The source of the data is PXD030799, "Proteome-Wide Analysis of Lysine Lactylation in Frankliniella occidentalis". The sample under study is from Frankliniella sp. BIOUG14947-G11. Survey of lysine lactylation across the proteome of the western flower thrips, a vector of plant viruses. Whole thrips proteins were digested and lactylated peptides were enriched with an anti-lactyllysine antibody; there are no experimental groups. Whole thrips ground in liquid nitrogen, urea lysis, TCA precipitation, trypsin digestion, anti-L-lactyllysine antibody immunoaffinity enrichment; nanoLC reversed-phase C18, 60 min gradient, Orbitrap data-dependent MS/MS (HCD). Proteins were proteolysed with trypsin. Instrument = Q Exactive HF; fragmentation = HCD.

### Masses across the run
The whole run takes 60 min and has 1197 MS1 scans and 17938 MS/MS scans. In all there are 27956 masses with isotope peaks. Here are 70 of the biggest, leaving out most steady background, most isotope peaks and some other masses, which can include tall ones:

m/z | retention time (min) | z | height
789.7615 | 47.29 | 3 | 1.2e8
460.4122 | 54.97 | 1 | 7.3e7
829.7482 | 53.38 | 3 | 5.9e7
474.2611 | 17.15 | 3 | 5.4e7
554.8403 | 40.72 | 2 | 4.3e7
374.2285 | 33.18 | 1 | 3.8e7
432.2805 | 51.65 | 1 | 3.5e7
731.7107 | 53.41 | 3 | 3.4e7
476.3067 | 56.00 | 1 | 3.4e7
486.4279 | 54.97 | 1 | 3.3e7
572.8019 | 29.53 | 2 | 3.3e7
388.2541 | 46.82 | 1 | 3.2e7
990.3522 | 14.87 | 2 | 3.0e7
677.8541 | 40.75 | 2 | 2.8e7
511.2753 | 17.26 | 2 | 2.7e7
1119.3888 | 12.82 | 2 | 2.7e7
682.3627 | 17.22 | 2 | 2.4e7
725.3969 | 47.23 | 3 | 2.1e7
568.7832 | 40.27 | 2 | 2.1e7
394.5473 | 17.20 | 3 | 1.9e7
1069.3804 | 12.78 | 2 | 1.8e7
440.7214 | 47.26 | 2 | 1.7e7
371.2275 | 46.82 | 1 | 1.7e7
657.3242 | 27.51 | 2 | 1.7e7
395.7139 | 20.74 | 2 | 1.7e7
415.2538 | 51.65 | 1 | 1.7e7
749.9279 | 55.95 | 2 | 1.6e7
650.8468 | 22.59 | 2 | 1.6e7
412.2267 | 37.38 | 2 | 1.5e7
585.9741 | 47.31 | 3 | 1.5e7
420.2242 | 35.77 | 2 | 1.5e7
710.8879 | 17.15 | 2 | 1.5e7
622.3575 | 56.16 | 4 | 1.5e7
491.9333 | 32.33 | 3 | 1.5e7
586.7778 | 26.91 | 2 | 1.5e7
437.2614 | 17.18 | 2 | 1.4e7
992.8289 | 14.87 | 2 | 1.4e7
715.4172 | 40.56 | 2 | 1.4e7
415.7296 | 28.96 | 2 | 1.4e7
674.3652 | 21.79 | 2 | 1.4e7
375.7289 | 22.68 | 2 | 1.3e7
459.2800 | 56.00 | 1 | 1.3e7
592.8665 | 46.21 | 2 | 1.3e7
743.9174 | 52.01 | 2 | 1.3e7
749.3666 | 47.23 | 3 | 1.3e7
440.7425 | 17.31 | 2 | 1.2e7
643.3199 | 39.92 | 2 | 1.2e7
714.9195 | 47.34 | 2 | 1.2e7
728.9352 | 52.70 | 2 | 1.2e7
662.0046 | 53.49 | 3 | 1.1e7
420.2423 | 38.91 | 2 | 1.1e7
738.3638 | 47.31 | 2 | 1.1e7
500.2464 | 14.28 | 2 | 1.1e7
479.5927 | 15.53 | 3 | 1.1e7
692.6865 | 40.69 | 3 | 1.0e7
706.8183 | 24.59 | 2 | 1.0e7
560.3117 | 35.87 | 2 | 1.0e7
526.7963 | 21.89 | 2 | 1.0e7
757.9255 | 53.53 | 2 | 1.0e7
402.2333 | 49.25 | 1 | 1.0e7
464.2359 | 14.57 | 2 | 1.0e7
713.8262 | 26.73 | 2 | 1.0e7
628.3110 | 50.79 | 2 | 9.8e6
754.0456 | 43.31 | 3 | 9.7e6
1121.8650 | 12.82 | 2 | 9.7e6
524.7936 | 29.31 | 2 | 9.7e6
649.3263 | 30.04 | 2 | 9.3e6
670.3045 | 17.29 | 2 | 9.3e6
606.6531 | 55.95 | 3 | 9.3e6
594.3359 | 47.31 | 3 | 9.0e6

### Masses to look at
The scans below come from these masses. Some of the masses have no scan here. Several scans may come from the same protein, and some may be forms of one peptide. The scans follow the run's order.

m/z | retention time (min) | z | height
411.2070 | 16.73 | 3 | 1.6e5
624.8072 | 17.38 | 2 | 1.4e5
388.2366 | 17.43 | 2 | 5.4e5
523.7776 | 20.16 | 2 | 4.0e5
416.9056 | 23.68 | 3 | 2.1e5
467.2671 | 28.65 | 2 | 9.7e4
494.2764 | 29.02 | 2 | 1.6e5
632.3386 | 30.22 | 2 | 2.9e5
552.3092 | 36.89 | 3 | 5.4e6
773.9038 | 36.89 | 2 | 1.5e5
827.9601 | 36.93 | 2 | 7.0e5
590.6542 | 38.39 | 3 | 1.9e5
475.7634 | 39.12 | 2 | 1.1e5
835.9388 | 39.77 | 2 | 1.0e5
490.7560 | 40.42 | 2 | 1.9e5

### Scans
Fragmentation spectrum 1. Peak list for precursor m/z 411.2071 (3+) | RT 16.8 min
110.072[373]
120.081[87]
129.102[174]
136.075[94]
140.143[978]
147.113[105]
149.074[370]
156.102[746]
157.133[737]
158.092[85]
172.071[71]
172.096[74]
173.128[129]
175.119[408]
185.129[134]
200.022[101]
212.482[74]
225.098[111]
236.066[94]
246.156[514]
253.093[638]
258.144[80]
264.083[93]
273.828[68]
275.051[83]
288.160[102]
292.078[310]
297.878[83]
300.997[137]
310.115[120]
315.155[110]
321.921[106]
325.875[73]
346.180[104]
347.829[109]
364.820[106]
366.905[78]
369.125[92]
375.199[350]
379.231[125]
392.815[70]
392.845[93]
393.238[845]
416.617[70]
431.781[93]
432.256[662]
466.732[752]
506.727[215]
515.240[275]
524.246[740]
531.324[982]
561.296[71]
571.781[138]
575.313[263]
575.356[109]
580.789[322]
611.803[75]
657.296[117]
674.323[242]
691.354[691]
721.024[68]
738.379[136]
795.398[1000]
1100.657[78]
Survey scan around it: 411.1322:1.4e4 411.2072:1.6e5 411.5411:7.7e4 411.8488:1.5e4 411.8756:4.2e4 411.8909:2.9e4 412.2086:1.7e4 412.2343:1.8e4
Annotated peaks: 175.12 -> y1 +R | 246.16 -> y2 +A | 375.20 -> y3 +E | 575.31 -> y4 +K[Lactyl] | 288.16 -> y4++ | 738.38 -> y5 +Y | 795.40 -> y6 +G | 466.73 -> y7++ +H | 524.25 -> y8++ +D | 580.79 -> y9++ +L | 185.13 -> b2 +AL | 657.30 -> b6 | 158.09 -> y1-NH3 | 515.24 -> y8-H2O++ | 571.78 -> y9-H2O++ | 157.13 -> a2 | 310.12 -> int DHG | 110.07 -> Imm-H | 136.08 -> Imm-Y
Assignment: ALDHGYK[Lactyl]EAR
Probability correct: 90%
Protein: Dystonin isoform X1 (LOC113206569, A0A9C6U306, Frankliniella occidentalis)

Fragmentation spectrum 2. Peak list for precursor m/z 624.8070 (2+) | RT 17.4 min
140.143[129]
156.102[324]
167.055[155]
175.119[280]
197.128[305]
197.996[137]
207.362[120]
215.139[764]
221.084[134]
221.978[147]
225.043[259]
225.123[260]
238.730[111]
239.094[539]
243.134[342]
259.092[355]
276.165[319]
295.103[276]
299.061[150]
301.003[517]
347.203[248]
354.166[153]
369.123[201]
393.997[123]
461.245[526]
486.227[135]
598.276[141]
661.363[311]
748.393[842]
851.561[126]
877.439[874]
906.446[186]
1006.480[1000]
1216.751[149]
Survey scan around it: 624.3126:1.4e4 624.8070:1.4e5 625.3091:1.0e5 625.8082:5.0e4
Annotated peaks: 175.12 -> y1 +R | 276.17 -> y2 +T | 347.20 -> y3 +A | 461.25 -> y4 +N | 661.36 -> y5 +K[Lactyl] | 748.39 -> y6 +S | 877.44 -> y7 +E | 1006.48 -> y8 +E | 243.13 -> b2 +EL | 225.12 -> b2-H2O | 354.17 -> b3-H2O | 215.14 -> a2 | 259.09 -> int EE
Assignment: ELEESK[Lactyl]NATR
Probability correct: 90%
Protein: Dystonin isoform X1 (LOC113206569, A0A9C6U306, Frankliniella occidentalis)

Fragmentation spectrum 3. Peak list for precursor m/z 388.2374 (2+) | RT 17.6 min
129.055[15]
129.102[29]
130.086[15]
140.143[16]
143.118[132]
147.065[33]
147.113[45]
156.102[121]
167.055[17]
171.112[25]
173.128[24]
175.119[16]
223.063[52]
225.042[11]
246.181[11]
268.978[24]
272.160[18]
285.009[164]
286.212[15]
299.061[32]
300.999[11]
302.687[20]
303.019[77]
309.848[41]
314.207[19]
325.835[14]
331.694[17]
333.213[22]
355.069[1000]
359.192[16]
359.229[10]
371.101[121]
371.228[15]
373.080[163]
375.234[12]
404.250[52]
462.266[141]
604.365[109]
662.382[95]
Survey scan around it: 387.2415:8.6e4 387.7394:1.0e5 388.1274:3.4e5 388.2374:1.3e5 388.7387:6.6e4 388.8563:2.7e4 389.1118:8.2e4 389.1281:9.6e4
Annotated peaks: none
Assignment: no confident match

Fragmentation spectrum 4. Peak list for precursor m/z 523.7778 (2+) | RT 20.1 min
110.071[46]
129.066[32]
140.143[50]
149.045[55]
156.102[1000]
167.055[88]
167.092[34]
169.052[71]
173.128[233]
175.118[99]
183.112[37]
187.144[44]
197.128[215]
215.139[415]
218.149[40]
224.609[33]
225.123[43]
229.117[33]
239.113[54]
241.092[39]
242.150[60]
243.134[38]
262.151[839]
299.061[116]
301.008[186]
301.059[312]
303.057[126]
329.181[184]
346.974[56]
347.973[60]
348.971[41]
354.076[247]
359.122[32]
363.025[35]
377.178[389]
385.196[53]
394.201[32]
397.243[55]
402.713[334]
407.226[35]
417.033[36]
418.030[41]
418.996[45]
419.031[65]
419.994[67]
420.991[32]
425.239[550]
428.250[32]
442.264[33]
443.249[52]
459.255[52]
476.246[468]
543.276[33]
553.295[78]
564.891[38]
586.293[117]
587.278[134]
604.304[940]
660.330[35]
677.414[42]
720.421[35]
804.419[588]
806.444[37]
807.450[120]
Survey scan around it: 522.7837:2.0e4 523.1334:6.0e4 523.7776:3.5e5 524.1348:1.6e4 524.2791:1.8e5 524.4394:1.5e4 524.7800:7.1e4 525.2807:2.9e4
Annotated peaks: 175.12 -> y1 +R | 262.15 -> y2 +S | 377.18 -> y3 +D | 476.25 -> y4 +V | 604.30 -> y5 +Q | 804.42 -> y6 +K[Lactyl] | 402.71 -> y6++ | 459.26 -> y7++ +I | 243.13 -> b2 +EI | 443.25 -> b3 +K[Lactyl] | 586.29 -> y5-H2O | 587.28 -> y5-NH3 | 394.20 -> y6-NH3++ | 225.12 -> b2-H2O | 425.24 -> b3-H2O | 553.30 -> b4-H2O | 215.14 -> a2 | 329.18 -> int K[Lactyl]Q | 428.25 -> int K[Lactyl]QV | 442.26 -> int IK[Lactyl]Q | 543.28 -> int K[Lactyl]QVD
Assignment: EIK[Lactyl]QVDSR
Probability correct: 90%
Protein: Dystonin isoform X1 (LOC113206569, A0A9C6U306, Frankliniella occidentalis)

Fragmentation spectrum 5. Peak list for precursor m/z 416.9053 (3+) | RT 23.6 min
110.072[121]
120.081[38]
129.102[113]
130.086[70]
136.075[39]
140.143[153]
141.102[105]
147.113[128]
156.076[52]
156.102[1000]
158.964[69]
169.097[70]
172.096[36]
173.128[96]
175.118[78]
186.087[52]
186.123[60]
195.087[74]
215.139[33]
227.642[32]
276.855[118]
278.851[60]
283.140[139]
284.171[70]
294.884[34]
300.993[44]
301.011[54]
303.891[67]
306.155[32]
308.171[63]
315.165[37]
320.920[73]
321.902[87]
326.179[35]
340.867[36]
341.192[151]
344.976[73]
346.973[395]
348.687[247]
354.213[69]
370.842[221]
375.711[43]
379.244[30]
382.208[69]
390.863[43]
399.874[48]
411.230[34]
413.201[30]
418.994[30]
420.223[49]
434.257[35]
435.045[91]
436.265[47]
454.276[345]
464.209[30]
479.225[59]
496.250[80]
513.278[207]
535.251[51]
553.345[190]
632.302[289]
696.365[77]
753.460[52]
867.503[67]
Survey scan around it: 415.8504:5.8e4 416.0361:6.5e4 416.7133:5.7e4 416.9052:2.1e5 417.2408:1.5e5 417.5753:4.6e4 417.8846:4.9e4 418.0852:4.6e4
Annotated peaks: 147.11 -> y1 +K | 284.17 -> y2 +H | 341.19 -> y3 +G | 454.28 -> y4 +L | 227.64 -> y4++ | 553.35 -> y5 +V | 753.46 -> y6 +K[Lactyl] | 867.50 -> y7 +N | 434.26 -> y7++ | 169.10 -> b2 +PA | 283.14 -> b3 +N | 382.21 -> b4 +V | 496.25 -> b5 +N | 696.37 -> b6 +K[Lactyl] | 348.69 -> b6++ | 129.10 -> y1-H2O | 130.09 -> y1-NH3 | 436.27 -> y4-H2O | 479.23 -> b5-NH3 | 141.10 -> a2 | 354.21 -> a4 | 411.23 -> parent-NH3+++ | 308.17 -> int LGH | 110.07 -> Imm-H
Assignment: PANVNK[Lactyl]VLGHK
Probability correct: 90%
Protein: Aquaporin AQPAn.G isoform X1 (LOC113213723, A0A9C6WYF9, Frankliniella occidentalis)

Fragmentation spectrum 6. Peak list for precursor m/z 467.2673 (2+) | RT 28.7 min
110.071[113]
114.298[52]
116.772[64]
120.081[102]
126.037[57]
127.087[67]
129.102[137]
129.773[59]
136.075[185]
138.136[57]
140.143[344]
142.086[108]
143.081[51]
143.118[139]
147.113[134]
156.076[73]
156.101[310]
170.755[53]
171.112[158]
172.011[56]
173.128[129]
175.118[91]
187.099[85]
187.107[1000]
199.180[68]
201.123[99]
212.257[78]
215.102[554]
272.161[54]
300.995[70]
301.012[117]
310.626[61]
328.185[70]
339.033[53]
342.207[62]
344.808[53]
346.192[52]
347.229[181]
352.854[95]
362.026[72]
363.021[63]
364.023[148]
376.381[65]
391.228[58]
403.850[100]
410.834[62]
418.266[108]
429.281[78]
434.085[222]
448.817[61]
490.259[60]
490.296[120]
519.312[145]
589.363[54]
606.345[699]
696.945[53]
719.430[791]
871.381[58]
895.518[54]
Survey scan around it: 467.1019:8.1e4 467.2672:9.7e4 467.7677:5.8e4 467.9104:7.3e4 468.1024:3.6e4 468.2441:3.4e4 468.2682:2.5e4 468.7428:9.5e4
Annotated peaks: 147.11 -> y1 +K | 347.23 -> y2 +K[Lactyl] | 418.27 -> y3 +A | 519.31 -> y4 +T | 606.35 -> y5 +S | 719.43 -> y6 +L | 215.10 -> b2 +DV | 328.19 -> b3 +L | 129.10 -> y1-H2O | 187.11 -> a2 | 173.13 -> int LS-CO | 201.12 -> int LS | 272.16 -> int AK[Lactyl]
Assignment: DVLSTAK[Lactyl]K
Probability correct: 90%
Protein: Dystonin isoform X1 (LOC113206569, A0A9C6U306, Frankliniella occidentalis)

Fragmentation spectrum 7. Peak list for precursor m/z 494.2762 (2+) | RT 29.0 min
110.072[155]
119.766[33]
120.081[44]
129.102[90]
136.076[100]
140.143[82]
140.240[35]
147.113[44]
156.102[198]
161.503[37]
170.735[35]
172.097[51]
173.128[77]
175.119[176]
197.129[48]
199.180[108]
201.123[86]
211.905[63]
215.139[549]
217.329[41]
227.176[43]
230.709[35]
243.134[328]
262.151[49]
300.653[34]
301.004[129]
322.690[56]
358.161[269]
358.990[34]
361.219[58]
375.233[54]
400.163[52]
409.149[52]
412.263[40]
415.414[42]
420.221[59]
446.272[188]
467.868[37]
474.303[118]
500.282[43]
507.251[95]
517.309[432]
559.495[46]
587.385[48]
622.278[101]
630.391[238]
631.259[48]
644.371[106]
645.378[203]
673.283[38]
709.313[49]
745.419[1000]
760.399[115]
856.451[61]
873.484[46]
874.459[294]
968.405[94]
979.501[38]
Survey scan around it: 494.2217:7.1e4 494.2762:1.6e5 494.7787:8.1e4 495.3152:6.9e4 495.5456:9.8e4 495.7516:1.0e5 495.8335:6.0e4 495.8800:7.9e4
Annotated peaks: 175.12 -> y1 +R | 375.23 -> y2 +K[Lactyl] | 446.27 -> y3 +A | 517.31 -> y4 +A | 630.39 -> y5 +L | 745.42 -> y6 +D | 874.46 -> y7 +E | 243.13 -> b2 +LE | 358.16 -> b3 +D | 500.28 -> y4-NH3 | 856.45 -> y7-H2O | 215.14 -> a2
Assignment: LEDLAAK[Lactyl]R
Probability correct: 90%
Protein: Dystonin isoform X1 (LOC113206569, A0A9C6U306, Frankliniella occidentalis)

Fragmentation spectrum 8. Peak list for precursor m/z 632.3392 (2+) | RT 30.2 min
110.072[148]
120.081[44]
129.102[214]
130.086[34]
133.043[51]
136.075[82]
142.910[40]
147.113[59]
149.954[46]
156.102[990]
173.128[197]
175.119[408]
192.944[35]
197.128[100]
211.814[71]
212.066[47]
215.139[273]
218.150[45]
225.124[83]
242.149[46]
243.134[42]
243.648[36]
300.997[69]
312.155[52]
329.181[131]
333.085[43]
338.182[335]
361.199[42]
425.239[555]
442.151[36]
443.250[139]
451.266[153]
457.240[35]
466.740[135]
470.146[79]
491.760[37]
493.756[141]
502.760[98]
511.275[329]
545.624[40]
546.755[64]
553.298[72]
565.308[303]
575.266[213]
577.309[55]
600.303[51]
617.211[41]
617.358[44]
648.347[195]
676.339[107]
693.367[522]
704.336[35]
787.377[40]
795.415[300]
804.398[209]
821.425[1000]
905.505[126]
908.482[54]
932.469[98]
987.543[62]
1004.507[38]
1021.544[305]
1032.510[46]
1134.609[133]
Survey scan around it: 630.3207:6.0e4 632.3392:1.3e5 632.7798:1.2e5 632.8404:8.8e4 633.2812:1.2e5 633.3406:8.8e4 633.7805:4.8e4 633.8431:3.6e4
Annotated peaks: 175.12 -> y1 +R | 338.18 -> y2 +Y | 451.27 -> y3 +L | 565.31 -> y4 +N | 693.37 -> y5 +Q | 821.43 -> y6 +Q | 1021.54 -> y7 +K[Lactyl] | 511.28 -> y7++ | 243.13 -> b2 +EL | 443.25 -> b3 +K[Lactyl] | 676.34 -> y5-NH3 | 804.40 -> y6-NH3 | 1004.51 -> y7-NH3 | 502.76 -> y7-NH3++ | 225.12 -> b2-H2O | 425.24 -> b3-H2O | 553.30 -> b4-H2O | 908.48 -> b7-H2O | 215.14 -> a2 | 329.18 -> int K[Lactyl]Q | 457.24 -> int K[Lactyl]QQ | 136.08 -> Imm-Y
Assignment: ELK[Lactyl]QQNLYR
Probability correct: 90%
Protein: Aquaporin AQPAn.G isoform X1 (LOC113213723, A0A9C6WYF9, Frankliniella occidentalis)

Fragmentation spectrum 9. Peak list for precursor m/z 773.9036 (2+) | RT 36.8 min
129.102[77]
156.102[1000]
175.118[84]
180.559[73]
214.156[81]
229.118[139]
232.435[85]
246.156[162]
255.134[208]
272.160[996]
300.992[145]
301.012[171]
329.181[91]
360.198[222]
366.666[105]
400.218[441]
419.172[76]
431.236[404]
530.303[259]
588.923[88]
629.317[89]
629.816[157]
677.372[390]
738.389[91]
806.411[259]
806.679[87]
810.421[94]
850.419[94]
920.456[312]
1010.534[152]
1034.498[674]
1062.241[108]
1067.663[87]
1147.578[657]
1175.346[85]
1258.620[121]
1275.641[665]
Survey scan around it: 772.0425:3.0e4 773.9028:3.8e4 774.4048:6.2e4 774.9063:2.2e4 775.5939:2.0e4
Annotated peaks: 175.12 -> y1 +R | 246.16 -> y2 +A | 360.20 -> y3 +N | 431.24 -> y4 +A | 530.30 -> y5 +V | 677.37 -> y6 +F | 806.41 -> y7 +E | 920.46 -> y8 +N | 1034.50 -> y9 +N | 1147.58 -> y10 +L | 1275.64 -> y11 +Q | 272.16 -> b2 +AK[Lactyl] | 400.22 -> b3 +Q | 1258.62 -> y11-NH3 | 629.32 -> y11-H2O++ | 629.82 -> y11-NH3++ | 255.13 -> b2-NH3 | 329.18 -> int K[Lactyl]Q
Assignment: AK[Lactyl]QLNNEFVANAR
Probability correct: 90%
Protein: Dystonin isoform X1 (LOC113206569, A0A9C6U306, Frankliniella occidentalis)

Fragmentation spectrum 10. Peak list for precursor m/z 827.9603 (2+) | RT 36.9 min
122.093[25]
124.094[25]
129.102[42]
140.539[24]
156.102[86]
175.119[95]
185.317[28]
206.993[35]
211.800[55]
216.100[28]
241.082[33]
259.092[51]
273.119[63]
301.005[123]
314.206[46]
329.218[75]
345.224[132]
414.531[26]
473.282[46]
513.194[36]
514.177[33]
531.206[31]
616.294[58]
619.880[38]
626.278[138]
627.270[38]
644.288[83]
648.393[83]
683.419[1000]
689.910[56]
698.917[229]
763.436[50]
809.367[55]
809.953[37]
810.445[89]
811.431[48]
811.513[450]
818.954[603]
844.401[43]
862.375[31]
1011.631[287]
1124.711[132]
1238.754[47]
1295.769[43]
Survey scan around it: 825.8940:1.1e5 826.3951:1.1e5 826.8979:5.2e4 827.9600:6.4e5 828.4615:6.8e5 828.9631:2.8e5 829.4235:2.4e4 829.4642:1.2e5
Annotated peaks: 175.12 -> y1 +R | 345.22 -> y3 +GL | 473.28 -> y4 +Q | 683.42 -> y6 +PL | 811.51 -> y7 +K | 1011.63 -> y8 +K[Lactyl] | 1124.71 -> y9 +L | 1238.75 -> y10 +N | 619.88 -> y10++ | 1295.77 -> y11 +G | 648.39 -> y11++ | 698.92 -> y12++ +T | 763.44 -> y13++ +E | 259.09 -> b2 +EE | 531.21 -> b5 +TGN | 644.29 -> b6 +L | 844.40 -> b7 +K[Lactyl] | 689.91 -> y12-H2O++ | 241.08 -> b2-H2O | 513.19 -> b5-H2O | 514.18 -> b5-NH3 | 626.28 -> b6-H2O | 616.29 -> a6 | 818.95 -> parent-H2O++ | 273.12 -> int TGN | 314.21 -> int LK[Lactyl] | 329.22 -> int K[Lactyl]K
Assignment: EETGNLK[Lactyl]KPLQGLR
Probability correct: 90%
Protein: Dystonin isoform X1 (LOC113206569, A0A9C6U306, Frankliniella occidentalis)

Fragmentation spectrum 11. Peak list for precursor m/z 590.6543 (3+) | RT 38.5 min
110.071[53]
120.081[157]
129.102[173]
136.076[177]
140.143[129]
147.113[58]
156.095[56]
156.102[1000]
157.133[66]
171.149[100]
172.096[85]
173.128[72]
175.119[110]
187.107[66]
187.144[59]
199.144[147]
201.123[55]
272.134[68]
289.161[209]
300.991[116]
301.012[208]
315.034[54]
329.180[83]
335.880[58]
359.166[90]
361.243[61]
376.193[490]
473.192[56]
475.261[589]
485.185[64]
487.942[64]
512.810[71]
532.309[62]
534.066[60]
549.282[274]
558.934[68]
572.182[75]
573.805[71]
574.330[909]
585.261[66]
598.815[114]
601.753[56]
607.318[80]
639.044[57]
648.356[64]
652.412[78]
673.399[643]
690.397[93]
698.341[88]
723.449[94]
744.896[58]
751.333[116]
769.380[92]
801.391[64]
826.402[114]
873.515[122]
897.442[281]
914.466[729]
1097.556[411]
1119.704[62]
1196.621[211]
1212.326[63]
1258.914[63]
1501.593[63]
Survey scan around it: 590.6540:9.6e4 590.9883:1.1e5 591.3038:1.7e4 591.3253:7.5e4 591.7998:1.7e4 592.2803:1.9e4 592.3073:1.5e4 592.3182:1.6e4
Annotated peaks: 175.12 -> y1 +R | 289.16 -> y3 +GG | 376.19 -> y4 +S | 475.26 -> y5 +V | 574.33 -> y6 +V | 673.40 -> y7 +V | 873.52 -> y8 +K[Lactyl] | 359.17 -> b3 +SDR | 585.26 -> b5 +PE | 698.34 -> b6 +L | 769.38 -> b7 +A | 826.40 -> b8 +G | 897.44 -> b9 +A | 1097.56 -> b10 +K[Lactyl] | 549.28 -> b10++ | 1196.62 -> b11 +V | 598.82 -> b11++ | 648.36 -> b12++ +V | 272.13 -> y3-NH3 | 171.15 -> int VV-CO | 187.11 -> int VS | 199.14 -> int VV | 329.18 -> int GAK[Lactyl]
Assignment: SDRPELAGAK[Lactyl]VVVSGGR
Probability correct: 90%
Protein: Electron transfer flavoprotein subunit alpha (LOC113206140, A0A9C6TWW6, Frankliniella occidentalis)

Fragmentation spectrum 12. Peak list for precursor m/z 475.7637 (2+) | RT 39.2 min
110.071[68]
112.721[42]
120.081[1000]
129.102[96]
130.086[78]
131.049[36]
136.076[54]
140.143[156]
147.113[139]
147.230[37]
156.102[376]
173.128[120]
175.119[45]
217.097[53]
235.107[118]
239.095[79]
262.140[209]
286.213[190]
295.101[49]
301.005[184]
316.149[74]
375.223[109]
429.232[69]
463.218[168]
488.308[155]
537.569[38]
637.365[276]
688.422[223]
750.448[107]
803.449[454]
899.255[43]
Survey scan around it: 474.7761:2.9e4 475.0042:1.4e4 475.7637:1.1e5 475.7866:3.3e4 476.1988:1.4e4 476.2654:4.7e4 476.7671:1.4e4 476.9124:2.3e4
Annotated peaks: 147.11 -> y1 +K | 262.14 -> y2 +D | 375.22 -> y3 +L | 488.31 -> y4 +L | 688.42 -> y5 +K[Lactyl] | 803.45 -> y6 +D | 463.22 -> b3 +FDK[Lactyl] | 129.10 -> y1-H2O | 130.09 -> y1-NH3 | 235.11 -> a2 | 316.15 -> int DK[Lactyl] | 429.23 -> int DK[Lactyl]L | 120.08 -> Imm-F
Assignment: FDK[Lactyl]LLDK
Probability correct: 90%
Protein: Dystonin isoform X1 (LOC113206569, A0A9C6U306, Frankliniella occidentalis)

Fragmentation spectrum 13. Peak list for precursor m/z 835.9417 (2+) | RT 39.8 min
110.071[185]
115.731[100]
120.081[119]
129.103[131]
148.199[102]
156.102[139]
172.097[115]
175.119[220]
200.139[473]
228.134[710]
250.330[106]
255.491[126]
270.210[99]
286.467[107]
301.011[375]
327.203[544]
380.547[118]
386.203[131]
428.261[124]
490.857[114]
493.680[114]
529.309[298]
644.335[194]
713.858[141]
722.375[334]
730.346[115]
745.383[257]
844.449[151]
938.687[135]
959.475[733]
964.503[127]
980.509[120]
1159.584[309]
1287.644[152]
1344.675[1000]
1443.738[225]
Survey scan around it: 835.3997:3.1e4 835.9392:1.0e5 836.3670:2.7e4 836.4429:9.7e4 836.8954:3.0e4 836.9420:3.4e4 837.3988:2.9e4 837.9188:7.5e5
Annotated peaks: 175.12 -> y1 +R | 428.26 -> y4 +GPV | 529.31 -> y5 +T | 644.34 -> y6 +D | 745.38 -> y7 +T | 844.45 -> y8 +V | 959.48 -> y9 +D | 1159.58 -> y10 +K[Lactyl] | 1287.64 -> y11 +Q | 1344.68 -> y12 +G | 1443.74 -> y13 +V | 722.38 -> y13++ | 228.13 -> b2 +NL | 327.20 -> b3 +V | 713.86 -> y13-NH3++ | 200.14 -> a2 | 386.20 -> int GQK[Lactyl]
Assignment: NLVGQK[Lactyl]DVTDTGPVR
Probability correct: 90%
Protein: Dystonin isoform X1 (LOC113206569, A0A9C6U306, Frankliniella occidentalis)

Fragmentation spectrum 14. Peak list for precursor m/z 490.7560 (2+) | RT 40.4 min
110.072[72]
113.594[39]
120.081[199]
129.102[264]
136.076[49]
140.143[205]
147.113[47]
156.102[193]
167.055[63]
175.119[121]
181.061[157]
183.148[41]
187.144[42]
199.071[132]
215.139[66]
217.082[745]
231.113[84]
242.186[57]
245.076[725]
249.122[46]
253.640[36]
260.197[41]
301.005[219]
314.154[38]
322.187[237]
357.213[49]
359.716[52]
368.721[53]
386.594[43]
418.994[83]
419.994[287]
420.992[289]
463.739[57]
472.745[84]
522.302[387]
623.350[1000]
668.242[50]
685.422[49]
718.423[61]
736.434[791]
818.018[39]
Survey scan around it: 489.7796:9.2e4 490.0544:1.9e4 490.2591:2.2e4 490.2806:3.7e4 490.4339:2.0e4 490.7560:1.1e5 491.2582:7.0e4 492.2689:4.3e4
Annotated peaks: 175.12 -> y1 +R | 322.19 -> y2 +F | 522.30 -> y3 +K[Lactyl] | 623.35 -> y4 +T | 736.43 -> y5 +L | 368.72 -> y5++ | 245.08 -> b2 +DE | 718.42 -> y5-H2O | 359.72 -> y5-H2O++ | 217.08 -> a2 | 187.14 -> int LT-CO | 215.14 -> int LT | 120.08 -> Imm-F
Assignment: DELTK[Lactyl]FR
Probability correct: 90%
Protein: Dystonin isoform X1 (LOC113206569, A0A9C6U306, Frankliniella occidentalis)

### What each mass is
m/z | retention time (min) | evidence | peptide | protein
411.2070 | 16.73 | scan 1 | ALDHGYK[Lactyl]EAR | Dystonin isoform X1 (A0A9C6U306)
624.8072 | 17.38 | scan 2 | ELEESK[Lactyl]NATR | Dystonin isoform X1 (A0A9C6U306)
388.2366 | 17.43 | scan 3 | unknown | -
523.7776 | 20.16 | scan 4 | EIK[Lactyl]QVDSR | Dystonin isoform X1 (A0A9C6U306)
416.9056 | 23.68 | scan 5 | PANVNK[Lactyl]VLGHK | Aquaporin AQPAn.G isoform X1 (A0A9C6WYF9)
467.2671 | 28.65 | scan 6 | DVLSTAK[Lactyl]K | Dystonin isoform X1 (A0A9C6U306)
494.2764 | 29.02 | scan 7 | LEDLAAK[Lactyl]R | Dystonin isoform X1 (A0A9C6U306)
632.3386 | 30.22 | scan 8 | ELK[Lactyl]QQNLYR | Aquaporin AQPAn.G isoform X1 (A0A9C6WYF9)
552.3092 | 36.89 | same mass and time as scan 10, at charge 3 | EETGNLK[Lactyl]KPLQGLR | Dystonin isoform X1 (A0A9C6U306)
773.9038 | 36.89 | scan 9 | AK[Lactyl]QLNNEFVANAR | Dystonin isoform X1 (A0A9C6U306)
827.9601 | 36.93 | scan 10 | EETGNLK[Lactyl]KPLQGLR | Dystonin isoform X1 (A0A9C6U306)
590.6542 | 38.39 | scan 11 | SDRPELAGAK[Lactyl]VVVSGGR | Electron transfer flavoprotein subunit alpha (A0A9C6TWW6)
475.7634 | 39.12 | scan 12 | FDK[Lactyl]LLDK | Dystonin isoform X1 (A0A9C6U306)
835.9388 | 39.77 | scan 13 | NLVGQK[Lactyl]DVTDTGPVR | Dystonin isoform X1 (A0A9C6U306)
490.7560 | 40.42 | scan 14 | DELTK[Lactyl]FR | Dystonin isoform X1 (A0A9C6U306)

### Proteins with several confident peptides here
- Scans 1, 2, 4, 6, 7, 9, 10, 12, 13 and 14: 10 peptides of Dystonin isoform X1 (LOC113206569, A0A9C6U306, Frankliniella occidentalis). These scans cover residues 439-446, 1006-1015, 1422-1428, 1599-1611, 1761-1767, 1815-1822, 1838-1852, 2639-2652, 3407-3414 and 4220-4229 of its 5235 residues.
- Scans 5 and 8: 2 peptides of Aquaporin AQPAn.G isoform X1 (LOC113213723, A0A9C6WYF9, Frankliniella occidentalis). These scans cover residues 2-21 of its 285 residues.